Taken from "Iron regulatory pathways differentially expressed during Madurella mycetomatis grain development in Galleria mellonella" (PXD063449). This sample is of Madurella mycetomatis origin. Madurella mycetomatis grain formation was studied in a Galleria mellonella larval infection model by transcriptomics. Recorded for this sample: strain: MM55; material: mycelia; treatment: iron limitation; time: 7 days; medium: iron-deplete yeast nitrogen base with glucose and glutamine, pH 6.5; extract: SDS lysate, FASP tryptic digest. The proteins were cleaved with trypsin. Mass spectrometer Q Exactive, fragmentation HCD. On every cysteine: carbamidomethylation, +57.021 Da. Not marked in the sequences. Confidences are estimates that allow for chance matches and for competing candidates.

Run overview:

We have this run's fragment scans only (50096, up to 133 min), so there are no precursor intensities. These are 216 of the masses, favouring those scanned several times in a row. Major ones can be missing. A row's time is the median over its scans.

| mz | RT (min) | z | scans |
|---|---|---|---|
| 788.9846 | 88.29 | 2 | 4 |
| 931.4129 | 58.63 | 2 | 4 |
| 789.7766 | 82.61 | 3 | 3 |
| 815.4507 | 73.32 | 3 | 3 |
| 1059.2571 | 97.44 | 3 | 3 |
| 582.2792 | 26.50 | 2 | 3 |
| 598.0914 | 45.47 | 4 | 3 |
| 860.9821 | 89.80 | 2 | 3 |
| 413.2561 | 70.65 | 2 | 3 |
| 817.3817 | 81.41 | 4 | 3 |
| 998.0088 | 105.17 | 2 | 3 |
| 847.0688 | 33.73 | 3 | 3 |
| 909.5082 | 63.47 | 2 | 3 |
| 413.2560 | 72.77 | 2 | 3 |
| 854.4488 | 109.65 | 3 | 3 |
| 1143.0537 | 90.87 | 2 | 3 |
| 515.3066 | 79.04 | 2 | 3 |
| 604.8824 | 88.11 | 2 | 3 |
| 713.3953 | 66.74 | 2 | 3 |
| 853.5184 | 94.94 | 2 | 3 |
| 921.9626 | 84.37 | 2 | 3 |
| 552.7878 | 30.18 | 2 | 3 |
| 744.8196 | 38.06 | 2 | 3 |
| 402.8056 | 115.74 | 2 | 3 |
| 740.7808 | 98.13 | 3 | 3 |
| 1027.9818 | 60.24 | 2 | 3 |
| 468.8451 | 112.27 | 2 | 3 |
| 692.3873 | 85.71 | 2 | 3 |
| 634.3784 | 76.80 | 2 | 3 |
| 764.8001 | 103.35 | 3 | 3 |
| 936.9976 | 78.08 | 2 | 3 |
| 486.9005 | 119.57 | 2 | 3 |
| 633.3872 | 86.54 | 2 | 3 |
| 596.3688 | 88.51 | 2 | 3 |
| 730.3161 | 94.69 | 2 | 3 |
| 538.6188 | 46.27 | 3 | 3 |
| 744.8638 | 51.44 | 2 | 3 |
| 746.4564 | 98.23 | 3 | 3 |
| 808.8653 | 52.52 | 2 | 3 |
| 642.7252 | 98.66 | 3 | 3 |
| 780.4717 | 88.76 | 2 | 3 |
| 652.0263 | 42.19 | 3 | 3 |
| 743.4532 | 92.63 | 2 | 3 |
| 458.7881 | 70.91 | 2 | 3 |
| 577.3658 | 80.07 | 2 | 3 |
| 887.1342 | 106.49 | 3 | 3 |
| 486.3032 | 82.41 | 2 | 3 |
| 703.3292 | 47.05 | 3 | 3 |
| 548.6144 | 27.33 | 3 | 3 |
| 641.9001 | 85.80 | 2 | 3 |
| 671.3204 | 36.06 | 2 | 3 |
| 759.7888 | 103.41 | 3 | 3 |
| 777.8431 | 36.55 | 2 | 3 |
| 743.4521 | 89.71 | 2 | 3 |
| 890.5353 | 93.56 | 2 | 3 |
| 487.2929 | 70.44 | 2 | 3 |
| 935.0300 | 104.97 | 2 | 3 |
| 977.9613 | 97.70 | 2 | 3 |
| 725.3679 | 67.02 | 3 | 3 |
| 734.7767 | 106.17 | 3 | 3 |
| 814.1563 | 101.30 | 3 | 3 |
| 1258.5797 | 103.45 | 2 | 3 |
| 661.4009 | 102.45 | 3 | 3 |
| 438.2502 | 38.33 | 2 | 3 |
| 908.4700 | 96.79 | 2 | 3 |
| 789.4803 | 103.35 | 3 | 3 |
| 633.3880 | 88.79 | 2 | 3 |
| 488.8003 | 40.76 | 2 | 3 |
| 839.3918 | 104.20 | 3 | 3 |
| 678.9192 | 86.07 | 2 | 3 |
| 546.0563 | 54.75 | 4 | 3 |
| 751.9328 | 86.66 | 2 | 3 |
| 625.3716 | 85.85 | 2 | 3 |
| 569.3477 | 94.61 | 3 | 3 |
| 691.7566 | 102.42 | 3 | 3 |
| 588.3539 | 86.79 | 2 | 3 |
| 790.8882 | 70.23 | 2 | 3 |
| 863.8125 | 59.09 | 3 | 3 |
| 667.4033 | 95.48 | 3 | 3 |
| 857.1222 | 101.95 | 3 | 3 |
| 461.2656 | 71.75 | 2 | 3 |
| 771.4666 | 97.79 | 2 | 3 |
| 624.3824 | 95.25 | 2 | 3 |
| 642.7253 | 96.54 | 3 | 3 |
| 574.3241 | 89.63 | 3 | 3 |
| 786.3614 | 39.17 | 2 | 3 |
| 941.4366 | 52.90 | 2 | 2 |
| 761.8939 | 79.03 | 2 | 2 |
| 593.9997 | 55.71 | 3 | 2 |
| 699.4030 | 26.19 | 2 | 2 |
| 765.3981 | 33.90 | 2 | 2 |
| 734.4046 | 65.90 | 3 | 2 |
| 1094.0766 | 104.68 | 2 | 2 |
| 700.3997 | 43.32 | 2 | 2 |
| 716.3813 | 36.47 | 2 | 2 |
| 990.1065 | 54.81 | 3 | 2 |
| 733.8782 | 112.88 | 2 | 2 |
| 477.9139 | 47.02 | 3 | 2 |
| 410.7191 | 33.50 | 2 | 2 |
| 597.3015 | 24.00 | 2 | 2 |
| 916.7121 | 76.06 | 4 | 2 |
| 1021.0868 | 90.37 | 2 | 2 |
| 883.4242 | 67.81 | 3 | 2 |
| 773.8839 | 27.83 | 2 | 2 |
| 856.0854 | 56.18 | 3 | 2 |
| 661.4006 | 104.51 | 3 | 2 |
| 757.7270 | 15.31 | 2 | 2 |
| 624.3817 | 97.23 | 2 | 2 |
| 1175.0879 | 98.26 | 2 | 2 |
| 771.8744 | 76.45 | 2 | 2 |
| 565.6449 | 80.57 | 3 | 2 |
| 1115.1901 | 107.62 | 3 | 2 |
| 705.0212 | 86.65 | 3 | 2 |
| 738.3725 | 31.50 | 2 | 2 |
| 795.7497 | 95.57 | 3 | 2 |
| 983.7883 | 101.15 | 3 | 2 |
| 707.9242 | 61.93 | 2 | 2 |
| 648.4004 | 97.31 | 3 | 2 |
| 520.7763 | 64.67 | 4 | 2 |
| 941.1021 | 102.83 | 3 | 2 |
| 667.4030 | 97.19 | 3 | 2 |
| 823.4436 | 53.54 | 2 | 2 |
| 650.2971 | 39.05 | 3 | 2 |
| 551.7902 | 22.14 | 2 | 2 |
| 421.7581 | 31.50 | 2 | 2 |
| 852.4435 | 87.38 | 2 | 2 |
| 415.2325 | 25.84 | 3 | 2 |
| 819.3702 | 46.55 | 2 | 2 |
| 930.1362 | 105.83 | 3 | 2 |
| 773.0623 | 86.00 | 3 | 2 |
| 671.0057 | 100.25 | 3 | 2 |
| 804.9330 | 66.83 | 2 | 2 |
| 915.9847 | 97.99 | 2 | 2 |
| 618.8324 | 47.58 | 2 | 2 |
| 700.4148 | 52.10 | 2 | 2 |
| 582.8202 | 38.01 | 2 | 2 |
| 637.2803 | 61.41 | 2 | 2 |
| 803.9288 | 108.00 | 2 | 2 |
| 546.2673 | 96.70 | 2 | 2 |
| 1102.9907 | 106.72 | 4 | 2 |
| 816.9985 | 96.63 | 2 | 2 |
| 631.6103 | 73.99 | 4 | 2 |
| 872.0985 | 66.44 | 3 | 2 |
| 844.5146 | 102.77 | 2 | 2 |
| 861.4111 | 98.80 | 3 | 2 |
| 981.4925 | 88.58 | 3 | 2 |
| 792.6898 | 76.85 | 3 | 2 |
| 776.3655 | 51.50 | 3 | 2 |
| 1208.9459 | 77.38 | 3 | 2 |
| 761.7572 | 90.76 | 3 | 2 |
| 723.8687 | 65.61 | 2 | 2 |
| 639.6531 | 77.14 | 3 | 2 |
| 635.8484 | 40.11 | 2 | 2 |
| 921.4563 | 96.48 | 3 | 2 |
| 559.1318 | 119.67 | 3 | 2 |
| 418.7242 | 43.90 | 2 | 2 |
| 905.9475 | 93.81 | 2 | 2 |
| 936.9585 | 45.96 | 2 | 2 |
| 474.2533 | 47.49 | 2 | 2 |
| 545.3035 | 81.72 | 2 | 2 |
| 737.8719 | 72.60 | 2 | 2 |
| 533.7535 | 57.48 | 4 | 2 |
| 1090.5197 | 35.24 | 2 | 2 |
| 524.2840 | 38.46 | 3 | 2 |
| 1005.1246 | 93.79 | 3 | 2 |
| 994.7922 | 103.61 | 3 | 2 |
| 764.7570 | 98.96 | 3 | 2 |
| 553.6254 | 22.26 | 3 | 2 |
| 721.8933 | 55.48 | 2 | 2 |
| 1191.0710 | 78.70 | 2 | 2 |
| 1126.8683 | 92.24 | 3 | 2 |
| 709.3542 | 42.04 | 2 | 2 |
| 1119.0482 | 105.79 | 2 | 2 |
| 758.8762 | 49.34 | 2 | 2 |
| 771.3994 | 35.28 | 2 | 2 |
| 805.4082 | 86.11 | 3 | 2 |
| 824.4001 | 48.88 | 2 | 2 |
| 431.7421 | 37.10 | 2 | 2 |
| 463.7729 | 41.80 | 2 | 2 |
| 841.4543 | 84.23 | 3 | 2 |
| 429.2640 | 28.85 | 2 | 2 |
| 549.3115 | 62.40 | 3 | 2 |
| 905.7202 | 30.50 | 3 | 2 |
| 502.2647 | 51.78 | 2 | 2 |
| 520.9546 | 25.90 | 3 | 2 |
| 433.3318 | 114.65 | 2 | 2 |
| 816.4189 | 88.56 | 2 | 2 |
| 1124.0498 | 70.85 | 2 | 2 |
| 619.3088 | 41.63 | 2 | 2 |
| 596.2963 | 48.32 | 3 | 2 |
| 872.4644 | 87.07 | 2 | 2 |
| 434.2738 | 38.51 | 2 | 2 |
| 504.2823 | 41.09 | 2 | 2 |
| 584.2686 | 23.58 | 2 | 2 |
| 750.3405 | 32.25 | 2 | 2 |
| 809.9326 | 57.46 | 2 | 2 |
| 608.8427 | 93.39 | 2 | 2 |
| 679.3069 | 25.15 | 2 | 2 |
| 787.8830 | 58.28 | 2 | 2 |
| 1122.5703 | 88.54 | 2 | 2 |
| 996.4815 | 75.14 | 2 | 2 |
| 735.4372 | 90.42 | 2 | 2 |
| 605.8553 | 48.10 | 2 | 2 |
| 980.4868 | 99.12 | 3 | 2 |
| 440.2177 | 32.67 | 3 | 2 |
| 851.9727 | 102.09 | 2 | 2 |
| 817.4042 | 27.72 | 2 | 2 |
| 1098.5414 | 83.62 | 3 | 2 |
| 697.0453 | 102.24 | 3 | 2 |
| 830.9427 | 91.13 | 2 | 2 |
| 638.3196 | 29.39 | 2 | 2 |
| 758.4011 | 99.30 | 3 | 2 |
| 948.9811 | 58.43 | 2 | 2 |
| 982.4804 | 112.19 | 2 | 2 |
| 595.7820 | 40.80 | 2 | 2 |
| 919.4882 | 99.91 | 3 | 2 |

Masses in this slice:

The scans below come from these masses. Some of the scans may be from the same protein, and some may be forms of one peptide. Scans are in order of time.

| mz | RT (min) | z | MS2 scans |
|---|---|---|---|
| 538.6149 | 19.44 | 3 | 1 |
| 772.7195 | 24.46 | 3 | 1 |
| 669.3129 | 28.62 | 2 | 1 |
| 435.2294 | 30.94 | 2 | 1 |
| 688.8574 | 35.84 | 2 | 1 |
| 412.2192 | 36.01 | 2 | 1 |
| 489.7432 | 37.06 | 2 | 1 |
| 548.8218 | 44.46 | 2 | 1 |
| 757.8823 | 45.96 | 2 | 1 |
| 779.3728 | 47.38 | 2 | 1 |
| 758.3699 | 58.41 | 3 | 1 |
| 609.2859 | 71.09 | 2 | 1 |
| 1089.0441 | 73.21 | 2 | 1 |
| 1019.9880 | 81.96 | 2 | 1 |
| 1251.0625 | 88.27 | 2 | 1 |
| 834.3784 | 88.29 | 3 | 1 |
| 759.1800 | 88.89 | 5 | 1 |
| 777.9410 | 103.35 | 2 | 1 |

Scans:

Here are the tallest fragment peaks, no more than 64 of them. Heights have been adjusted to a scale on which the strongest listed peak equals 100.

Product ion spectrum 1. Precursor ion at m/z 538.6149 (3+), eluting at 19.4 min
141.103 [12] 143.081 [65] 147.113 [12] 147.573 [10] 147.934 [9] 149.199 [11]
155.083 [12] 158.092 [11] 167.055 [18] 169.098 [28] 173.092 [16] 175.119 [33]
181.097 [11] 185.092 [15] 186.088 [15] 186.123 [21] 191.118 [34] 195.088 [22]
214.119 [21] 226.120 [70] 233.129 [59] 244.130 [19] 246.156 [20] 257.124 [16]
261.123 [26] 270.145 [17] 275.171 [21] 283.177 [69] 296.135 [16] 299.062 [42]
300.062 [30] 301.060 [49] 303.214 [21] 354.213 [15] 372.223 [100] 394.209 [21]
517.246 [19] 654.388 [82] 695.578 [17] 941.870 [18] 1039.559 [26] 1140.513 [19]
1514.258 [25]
Potential peptides:
- AAATPYGQAEPGKPQK (0.90)
Matched peaks:
143.081	b2
147.113	y1
186.123	a3
214.119	b3
226.120	internal AAT-H2O
244.130	internal AAT
257.124	internal GQA
270.145	internal ATP
275.171	y2
283.177	internal PGK
354.213	y3-H2O
372.223	y3
394.209	b5-H2O
654.388	y6
1039.559	y10

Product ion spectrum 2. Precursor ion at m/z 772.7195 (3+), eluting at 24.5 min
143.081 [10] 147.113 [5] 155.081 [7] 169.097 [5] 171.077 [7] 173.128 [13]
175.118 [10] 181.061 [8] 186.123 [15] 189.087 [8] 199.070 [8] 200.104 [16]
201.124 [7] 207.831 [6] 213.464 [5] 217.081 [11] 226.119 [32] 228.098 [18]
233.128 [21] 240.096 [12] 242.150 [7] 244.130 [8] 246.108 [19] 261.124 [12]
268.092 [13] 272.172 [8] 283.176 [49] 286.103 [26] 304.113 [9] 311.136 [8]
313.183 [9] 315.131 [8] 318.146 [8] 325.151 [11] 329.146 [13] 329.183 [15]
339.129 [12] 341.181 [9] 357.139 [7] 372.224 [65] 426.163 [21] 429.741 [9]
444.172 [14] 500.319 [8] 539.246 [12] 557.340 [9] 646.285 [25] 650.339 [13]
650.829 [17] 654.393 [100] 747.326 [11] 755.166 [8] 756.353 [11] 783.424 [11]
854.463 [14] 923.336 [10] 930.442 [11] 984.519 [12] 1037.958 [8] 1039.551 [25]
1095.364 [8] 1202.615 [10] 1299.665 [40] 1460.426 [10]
Relative to scan 1, this peptide measures about 702.31 Da heavier. Shared peaks include that scan's y1, y3, y6 and y10.
Potential peptides:
- ESSASIQAAATPYGQAEPGKPQK (0.99)
Matched peaks:
143.081	internal AA
147.113	y1
155.081	internal PG
173.128	internal SI-CO
186.123	internal GK
189.087	a2
199.070	b2-H2O
200.104	internal QA
201.124	internal SI
217.081	b2
226.119	internal PQ
228.098	internal SSA-H2O
233.128	internal PY-CO
242.150	y4-NH3++
244.130	internal AAT
246.108	internal SSA
261.124	internal PY
283.176	internal PGK
286.103	b3-H2O
304.113	b3
311.136	internal QAE-H2O
318.146	internal PYG
329.146	internal QAE
329.183	internal SIQ
341.181	internal AATP
357.139	b4-H2O
372.224	y3
444.172	b5-H2O
500.319	y4
557.340	y5
646.285	internal PYGQAE
650.339	y12++
654.393	y6
756.353	b8-H2O
854.463	y8
1039.551	y10
1202.615	y11
1299.665	y12

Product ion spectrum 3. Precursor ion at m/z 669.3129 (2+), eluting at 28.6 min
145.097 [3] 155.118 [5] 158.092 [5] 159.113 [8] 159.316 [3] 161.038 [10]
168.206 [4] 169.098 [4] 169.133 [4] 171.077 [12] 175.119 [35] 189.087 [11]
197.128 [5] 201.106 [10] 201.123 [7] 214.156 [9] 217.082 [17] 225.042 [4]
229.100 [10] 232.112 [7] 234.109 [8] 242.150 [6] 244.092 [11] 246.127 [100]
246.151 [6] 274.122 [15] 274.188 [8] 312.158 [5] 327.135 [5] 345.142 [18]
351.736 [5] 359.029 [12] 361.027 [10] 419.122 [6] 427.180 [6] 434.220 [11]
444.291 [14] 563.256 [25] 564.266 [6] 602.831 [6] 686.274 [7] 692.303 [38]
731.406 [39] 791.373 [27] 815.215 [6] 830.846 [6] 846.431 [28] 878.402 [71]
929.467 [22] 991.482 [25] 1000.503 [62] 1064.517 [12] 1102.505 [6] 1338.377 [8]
Potential peptides:
- TDQLSVEECVR as its M+2 isotope (0.90)
Matched peaks:
158.092	y1-NH3
175.119	y1
189.087	a2
217.082	b2
274.188	y2
345.142	b3
419.122	internal EEC
434.220	y3
563.256	y4
692.303	y5
791.373	y6
878.402	y7
991.482	y8

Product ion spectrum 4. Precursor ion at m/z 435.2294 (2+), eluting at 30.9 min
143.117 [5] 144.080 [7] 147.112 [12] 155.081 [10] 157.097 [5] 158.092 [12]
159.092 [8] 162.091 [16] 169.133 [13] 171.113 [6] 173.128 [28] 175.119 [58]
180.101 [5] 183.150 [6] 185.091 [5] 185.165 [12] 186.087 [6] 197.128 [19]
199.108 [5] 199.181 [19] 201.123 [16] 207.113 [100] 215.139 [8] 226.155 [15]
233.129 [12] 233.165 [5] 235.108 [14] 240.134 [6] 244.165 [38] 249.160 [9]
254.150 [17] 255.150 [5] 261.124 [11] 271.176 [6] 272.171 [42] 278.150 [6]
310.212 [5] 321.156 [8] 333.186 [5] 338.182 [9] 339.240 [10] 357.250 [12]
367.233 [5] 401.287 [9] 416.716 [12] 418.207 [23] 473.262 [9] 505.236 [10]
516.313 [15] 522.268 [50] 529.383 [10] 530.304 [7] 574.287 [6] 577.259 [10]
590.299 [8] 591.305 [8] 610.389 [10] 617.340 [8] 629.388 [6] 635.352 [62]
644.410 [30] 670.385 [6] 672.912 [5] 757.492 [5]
Potential peptides:
- SFISPYR (0.90)
Matched peaks:
158.092	y1-NH3
175.119	y1
207.113	a2
235.108	b2
321.156	y2-NH3
338.182	y2
418.207	y3-NH3
505.236	y4-NH3
522.268	y4
617.340	y5-H2O
635.352	y5

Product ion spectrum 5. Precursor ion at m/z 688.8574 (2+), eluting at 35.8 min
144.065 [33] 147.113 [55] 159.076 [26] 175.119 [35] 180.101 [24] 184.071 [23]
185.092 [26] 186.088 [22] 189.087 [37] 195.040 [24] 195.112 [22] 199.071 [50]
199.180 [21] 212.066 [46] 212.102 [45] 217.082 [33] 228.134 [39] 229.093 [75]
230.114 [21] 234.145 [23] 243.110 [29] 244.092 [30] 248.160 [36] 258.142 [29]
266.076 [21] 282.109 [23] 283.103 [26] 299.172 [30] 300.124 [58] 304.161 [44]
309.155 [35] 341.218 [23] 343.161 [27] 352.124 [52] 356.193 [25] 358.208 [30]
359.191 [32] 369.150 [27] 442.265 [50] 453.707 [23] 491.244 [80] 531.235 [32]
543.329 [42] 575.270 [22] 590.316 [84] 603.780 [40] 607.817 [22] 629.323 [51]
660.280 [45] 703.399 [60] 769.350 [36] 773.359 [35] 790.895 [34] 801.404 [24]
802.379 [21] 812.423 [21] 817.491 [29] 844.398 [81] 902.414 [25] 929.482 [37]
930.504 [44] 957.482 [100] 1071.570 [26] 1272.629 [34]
Potential peptides: unidentified

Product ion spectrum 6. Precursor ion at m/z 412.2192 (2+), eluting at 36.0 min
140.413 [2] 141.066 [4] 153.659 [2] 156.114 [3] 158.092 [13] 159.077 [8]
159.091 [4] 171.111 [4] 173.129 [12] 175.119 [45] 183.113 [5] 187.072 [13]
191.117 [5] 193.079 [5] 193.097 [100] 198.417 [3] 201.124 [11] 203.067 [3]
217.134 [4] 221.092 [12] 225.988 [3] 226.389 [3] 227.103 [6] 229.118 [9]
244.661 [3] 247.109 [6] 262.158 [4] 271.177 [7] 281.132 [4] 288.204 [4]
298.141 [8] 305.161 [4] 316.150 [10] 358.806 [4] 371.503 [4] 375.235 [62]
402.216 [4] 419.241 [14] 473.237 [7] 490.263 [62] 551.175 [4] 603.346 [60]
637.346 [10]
Potential peptides:
- GYLDSLR (0.99)
Matched peaks:
158.092	y1-NH3
173.129	internal SL-CO
175.119	y1
183.113	internal SL-H2O
193.097	a2
201.124	internal SL
203.067	internal DS
221.092	b2
229.118	internal LD
271.177	y2-NH3
288.204	y2
298.141	internal LDS-H2O
316.150	internal LDS
375.235	y3
473.237	y4-NH3
490.263	y4
603.346	y5

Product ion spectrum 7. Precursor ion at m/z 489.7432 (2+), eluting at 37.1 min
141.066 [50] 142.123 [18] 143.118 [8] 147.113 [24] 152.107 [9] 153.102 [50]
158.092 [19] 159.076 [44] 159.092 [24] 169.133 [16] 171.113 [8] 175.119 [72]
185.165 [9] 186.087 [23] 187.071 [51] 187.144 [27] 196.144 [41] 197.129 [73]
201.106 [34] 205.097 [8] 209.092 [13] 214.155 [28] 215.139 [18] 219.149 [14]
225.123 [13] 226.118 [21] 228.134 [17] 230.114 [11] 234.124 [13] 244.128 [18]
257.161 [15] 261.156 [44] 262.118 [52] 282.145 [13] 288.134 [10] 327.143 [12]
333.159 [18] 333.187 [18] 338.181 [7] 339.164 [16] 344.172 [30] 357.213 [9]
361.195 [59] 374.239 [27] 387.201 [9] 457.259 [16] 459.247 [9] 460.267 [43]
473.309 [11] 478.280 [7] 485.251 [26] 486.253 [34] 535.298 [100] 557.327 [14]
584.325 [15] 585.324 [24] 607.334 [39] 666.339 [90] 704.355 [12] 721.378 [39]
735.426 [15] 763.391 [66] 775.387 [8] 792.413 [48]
Potential peptides:
- GEANFVWR (0.99)
Matched peaks:
158.092	y1-NH3
159.076	a2
159.092	Imm-W
175.119	y1
187.071	b2
230.114	a3
333.159	internal ANF
344.172	y2-NH3
361.195	y2
460.267	y3
607.334	y4
704.355	y5-NH3
721.378	y5
775.387	y6-NH3
792.413	y6
Apparently also in the isolation window: ITPMGGFVR (2+), giving b2 215.139, y4 478.280, y5 535.298, y6 666.339, y7 763.391

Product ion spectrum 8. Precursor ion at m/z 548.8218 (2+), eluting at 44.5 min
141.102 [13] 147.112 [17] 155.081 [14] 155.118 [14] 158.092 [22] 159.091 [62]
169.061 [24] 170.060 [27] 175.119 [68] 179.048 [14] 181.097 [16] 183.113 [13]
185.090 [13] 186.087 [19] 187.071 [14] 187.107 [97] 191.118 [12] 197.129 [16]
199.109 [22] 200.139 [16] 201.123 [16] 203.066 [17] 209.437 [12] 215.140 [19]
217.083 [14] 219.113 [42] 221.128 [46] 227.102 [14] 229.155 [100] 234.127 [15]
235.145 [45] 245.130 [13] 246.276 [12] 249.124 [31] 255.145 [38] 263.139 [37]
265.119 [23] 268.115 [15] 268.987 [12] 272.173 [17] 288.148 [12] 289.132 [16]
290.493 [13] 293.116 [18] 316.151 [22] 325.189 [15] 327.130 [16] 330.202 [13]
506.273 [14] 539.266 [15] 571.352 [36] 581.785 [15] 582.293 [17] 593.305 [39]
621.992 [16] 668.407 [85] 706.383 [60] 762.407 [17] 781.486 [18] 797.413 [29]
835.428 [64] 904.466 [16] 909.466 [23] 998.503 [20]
Potential peptides:
- SDILPPVVTR (0.80)
Matched peaks:
158.092	y1-NH3
175.119	y1
203.066	b2
316.151	b3
571.352	y5
668.407	y6
781.486	y7

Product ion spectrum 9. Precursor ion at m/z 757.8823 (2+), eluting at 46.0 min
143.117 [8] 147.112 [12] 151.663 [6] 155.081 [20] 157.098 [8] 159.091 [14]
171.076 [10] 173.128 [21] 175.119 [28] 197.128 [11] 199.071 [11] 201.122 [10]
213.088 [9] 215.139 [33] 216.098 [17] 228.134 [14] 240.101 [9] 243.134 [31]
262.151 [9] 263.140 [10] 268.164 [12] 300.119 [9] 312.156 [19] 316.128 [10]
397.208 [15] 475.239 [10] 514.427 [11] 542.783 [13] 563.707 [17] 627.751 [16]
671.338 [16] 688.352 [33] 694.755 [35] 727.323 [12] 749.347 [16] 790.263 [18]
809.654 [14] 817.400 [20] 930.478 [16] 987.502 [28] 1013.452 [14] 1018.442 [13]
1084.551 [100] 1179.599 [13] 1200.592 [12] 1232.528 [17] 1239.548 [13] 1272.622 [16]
Potential peptides:
- IESTPGLENVNWR (0.99)
Matched peaks:
155.081	internal PG
159.091	Imm-W
175.119	y1
215.139	a2
243.134	b2
268.164	internal PGL
312.156	b3-H2O
397.208	internal PGLE
475.239	y3
542.783	y9++
688.352	y5
817.400	y6
930.478	y7
987.502	y8
1084.551	y9
1272.622	y11

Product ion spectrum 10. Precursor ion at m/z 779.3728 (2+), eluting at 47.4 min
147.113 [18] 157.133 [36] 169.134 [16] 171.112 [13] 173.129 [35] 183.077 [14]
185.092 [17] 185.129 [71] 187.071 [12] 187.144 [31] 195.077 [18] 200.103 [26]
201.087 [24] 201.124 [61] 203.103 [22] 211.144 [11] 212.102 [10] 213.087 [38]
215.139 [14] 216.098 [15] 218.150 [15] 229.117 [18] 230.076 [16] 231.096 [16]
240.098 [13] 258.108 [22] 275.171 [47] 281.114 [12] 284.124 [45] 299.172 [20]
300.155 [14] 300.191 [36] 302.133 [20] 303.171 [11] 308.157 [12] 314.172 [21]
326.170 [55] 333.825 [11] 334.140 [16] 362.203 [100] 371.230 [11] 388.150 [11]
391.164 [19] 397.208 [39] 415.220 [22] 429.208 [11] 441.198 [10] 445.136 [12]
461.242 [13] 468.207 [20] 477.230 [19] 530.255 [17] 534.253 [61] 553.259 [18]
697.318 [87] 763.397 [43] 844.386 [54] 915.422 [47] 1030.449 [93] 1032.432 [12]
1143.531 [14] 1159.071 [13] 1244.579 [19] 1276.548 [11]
Potential peptides:
- IAETIDAFYGDSGAK (0.99)
Matched peaks:
147.113	y1
157.133	a2
183.077	internal AE-H2O
185.129	b2
187.071	internal DA
187.144	internal TI-CO
201.087	internal AE
201.124	y2-NH3
203.103	internal ET-CO
213.087	internal ET-H2O
215.139	internal TI
216.098	internal SGA
218.150	y2
229.117	internal ID
231.096	internal ET
275.171	y3
284.124	internal AET-H2O
300.155	internal IDA
302.133	internal AET
314.172	b3
334.140	internal DAF
362.203	y4
397.208	b4-H2O
415.220	b4
477.230	y5
534.253	y6
697.318	y7
844.386	y8
915.422	y9
1030.449	y10
1143.531	y11
1244.579	y12

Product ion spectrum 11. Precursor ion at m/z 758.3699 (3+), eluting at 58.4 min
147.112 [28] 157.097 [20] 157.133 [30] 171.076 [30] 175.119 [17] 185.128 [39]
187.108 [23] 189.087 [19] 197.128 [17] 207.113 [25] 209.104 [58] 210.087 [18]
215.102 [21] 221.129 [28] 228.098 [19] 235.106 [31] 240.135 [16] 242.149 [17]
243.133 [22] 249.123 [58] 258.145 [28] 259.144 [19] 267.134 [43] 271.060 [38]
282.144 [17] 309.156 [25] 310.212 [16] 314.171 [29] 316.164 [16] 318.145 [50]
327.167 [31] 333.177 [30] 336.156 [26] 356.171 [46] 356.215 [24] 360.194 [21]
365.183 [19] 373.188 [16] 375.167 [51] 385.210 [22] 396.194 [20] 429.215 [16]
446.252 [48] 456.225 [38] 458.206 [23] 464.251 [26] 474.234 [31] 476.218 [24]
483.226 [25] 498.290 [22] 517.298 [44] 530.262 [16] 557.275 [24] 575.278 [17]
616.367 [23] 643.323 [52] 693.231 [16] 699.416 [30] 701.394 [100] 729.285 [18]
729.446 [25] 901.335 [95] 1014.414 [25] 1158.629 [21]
Potential peptides:
- AHFEEDGDITSQDVLVAIGEK (0.99)
Matched peaks:
147.112	y1
209.104	b2
242.149	internal AIG
258.145	y2-H2O
333.177	y3
356.171	b3
517.298	y5
616.367	y6
729.285	b6
729.446	y7
901.335	b8
1014.414	b9
1158.629	y11

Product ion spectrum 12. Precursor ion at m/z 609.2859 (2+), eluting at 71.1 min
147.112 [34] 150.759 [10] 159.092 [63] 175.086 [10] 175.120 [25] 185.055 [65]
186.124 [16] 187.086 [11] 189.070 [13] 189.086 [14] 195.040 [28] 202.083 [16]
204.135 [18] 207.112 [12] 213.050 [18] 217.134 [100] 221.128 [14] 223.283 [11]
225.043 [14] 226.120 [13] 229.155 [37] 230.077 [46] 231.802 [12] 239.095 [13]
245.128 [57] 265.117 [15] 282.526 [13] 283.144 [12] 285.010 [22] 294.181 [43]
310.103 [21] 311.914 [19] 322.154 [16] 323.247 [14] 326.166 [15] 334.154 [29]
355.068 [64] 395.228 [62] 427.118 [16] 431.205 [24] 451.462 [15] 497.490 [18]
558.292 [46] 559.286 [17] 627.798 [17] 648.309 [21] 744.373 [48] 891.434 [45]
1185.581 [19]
Potential peptides:
- DNPFWYTFK (0.99)
Matched peaks:
147.112	y1
159.092	Imm-W
202.083	a2
213.050	b2-NH3
230.077	b2
294.181	y2
310.103	b3-NH3
395.228	y3
431.205	internal PFW
558.292	y4
744.373	y5
891.434	y6

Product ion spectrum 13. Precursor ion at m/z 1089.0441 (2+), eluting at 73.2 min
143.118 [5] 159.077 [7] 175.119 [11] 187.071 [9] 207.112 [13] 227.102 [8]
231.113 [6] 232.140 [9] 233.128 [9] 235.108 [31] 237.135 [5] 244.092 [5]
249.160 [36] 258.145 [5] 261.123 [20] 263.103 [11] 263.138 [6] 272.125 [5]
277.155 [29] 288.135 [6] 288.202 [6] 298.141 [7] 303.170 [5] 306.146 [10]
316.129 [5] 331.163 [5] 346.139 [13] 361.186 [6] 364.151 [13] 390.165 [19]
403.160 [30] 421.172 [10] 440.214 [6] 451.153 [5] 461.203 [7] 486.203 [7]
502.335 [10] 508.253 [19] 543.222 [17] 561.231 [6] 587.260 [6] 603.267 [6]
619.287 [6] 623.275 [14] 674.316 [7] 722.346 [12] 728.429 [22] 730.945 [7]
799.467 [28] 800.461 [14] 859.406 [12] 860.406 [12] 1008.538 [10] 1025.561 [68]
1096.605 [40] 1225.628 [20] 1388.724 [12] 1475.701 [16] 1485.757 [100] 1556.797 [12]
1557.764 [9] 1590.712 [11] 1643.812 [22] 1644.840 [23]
Potential peptides:
- DFTGISAPYEAPEAPEITIR (0.99)
Matched peaks:
159.077	internal TG
175.119	y1
227.102	internal PE
233.128	internal PY-CO
235.108	a2
258.145	internal GIS
261.123	internal PY
263.103	b2
288.135	internal FTG-H2O
288.202	y2
298.141	internal EAP
306.146	internal FTG
346.139	b3-H2O
364.151	b3
390.165	internal PYE
403.160	b4-H2O
421.172	b4
461.203	internal APYE
502.335	y4
674.316	b7-H2O
728.429	y6
799.467	y7
1008.538	y9-NH3
1025.561	y9
1096.605	y10
1485.757	y13
1556.797	y14
1643.812	y15

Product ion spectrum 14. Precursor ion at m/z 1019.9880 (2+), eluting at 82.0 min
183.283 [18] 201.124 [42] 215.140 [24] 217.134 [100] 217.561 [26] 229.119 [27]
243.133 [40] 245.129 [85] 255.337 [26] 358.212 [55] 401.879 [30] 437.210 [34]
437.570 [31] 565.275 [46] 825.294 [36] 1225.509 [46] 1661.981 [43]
Potential peptides:
- DLHAQSSQAGDDPLPFIEV (0.60)
Matched peaks:
201.124	a2
229.119	b2
358.212	internal LPF
437.210	b4
565.275	b5
1225.509	b12

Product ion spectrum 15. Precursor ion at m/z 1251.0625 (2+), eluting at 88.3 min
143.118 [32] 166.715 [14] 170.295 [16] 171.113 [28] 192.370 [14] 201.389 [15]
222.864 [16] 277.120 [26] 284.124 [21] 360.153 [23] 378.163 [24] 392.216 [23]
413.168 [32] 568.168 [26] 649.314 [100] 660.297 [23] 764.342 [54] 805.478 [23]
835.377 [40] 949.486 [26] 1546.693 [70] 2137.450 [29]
Potential peptides:
- GLEFTEFMPEGEWLADGAESGTK (0.90)
Matched peaks:
143.118	a2
171.113	b2
277.120	internal EF
284.124	internal PEG
360.153	internal EFT-H2O
378.163	internal EFT
392.216	y4
413.168	internal PEGE
649.314	y7
764.342	y8
835.377	y9
1546.693	y15

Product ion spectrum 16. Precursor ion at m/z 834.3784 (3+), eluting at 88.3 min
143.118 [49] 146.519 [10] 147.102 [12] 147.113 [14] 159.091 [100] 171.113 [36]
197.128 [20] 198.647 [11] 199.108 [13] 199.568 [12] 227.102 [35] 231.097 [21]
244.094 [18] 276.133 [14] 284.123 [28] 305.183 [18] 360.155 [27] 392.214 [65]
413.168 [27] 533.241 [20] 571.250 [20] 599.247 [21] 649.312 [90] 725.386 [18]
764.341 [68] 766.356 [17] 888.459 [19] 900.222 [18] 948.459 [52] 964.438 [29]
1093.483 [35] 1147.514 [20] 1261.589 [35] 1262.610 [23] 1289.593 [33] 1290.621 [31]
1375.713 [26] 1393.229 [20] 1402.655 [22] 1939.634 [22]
Same neutral mass as scan 15, in a different charge state and at about the same time. Recurring here: that scan's b2, y4, y7 and y8.
Potential peptides:
- GLEFTEFMPEGEWLADGAESGTK (0.90)
Matched peaks:
143.118	a2
147.113	y1
159.091	Imm-W
171.113	b2
199.108	internal PE-CO
227.102	internal PE
231.097	internal TE
244.094	internal ADG
284.123	internal PEG
305.183	y3
392.214	y4
413.168	internal PEGE
599.247	internal PEGEW
649.312	y7
764.341	y8
948.459	y10

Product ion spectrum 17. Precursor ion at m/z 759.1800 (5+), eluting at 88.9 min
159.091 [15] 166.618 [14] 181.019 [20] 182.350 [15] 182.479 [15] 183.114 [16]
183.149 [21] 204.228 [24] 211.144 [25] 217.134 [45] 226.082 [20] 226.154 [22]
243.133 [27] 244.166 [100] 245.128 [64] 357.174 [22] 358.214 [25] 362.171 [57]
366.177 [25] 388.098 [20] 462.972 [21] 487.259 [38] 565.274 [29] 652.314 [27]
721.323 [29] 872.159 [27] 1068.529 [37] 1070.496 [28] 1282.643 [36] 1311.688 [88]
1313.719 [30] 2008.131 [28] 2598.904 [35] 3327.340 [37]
Potential peptides:
- DLHAQSSQAGDDPLPFIEVFVDVPLEEAEKRDPK (0.60)
Matched peaks:
226.154	y2-H2O
244.166	y2
358.214	internal LPF
362.171	internal FVD
366.177	b3
487.259	internal PFIE
565.274	b5
721.323	b7-H2O
1311.688	y11

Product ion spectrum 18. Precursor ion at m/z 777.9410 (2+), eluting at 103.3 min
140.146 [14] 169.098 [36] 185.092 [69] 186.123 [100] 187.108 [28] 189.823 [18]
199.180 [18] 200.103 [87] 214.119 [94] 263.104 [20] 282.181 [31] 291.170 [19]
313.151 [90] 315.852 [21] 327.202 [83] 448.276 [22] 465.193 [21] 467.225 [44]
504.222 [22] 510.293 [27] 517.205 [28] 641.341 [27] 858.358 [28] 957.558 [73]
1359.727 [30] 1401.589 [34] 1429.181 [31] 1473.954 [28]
Potential peptides:
- [Acetyl]-AAQATLPALLDSLTK (0.90)
Matched peaks:
185.092	b2
282.181	internal LPA
313.151	b3
448.276	y4
467.225	b5-H2O
510.293	internal PALLD
957.558	y9

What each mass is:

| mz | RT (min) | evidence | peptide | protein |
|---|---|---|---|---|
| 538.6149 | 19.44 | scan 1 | AAATPYGQAEPGKPQK | Uncharacterized protein (A0A175WGG9) |
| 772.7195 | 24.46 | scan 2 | ESSASIQAAATPYGQAEPGKPQK | Uncharacterized protein (A0A175WGG9) |
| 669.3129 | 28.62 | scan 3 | TDQLSVEECVR as its M+2 isotope | Adenylyl-sulfate kinase (A0A175VV70) |
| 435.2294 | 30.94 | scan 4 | SFISPYR | Adenylyl-sulfate kinase (A0A175VV70) |
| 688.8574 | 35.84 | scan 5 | no label | - |
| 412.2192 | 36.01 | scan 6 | GYLDSLR | Protein hob3 (A0A175VYG1) |
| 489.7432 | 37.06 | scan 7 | GEANFVWR | Uncharacterized protein (A0A175WGG9) |
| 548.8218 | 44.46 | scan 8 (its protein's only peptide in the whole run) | SDILPPVVTR (uncertain) | D-alanyl-D-alanine-carboxypeptidase/endopeptidase AmpH (A0A175VZC4), if the peptide is right (rests on one peptide) |
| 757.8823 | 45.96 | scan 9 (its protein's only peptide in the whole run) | IESTPGLENVNWR | Fatty acid amide hydrolase (A0A175VW76) (rests on one peptide) |
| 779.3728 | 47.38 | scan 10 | IAETIDAFYGDSGAK | Protein hob3 (A0A175VYG1) |
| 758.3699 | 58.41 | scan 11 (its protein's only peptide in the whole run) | AHFEEDGDITSQDVLVAIGEK | Uncharacterized protein YwbO (A0A175VUH5) (rests on one peptide) |
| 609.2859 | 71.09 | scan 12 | DNPFWYTFK | Uncharacterized protein (A0A175WGG9) |
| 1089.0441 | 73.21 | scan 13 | DFTGISAPYEAPEAPEITIR | Adenylyl-sulfate kinase (A0A175VV70) |
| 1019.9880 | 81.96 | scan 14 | DLHAQSSQAGDDPLPFIEV (uncertain) | Adenylyl-sulfate kinase (A0A175VV70), if the peptide is right |
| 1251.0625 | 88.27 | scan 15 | GLEFTEFMPEGEWLADGAESGTK | Uncharacterized protein (A0A175WGG9) |
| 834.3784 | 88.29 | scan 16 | GLEFTEFMPEGEWLADGAESGTK | Uncharacterized protein (A0A175WGG9) |
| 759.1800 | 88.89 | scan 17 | DLHAQSSQAGDDPLPFIEVFVDVPLEEAEKRDPK (uncertain) | Adenylyl-sulfate kinase (A0A175VV70), if the peptide is right |
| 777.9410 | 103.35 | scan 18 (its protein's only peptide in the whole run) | [Acetyl]-AAQATLPALLDSLTK | U3 small nucleolar ribonucleoprotein LCP5 (A0A175W639) (rests on one peptide) |

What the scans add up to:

- Scans 1, 2, 7, 12, 15 and 16: 5 peptides of Uncharacterized protein (MMYC01_200745, A0A175WGG9). These scans cover residues 23-31, 60-67, 74-96 and 104-126 of its 160 residues.
- Scans 3, 4 and 13: 3 peptides of Adenylyl-sulfate kinase (MMYC01_208862, A0A175VV70). These scans cover residues 404-410 and 464-494 of its 540 residues. Scans 14 and 17 may belong here too.
- Scans 6 and 10: 2 peptides of Protein hob3 (MMYC01_207266, A0A175VYG1). These scans cover residues 55-61 and 70-84 of its 261 residues.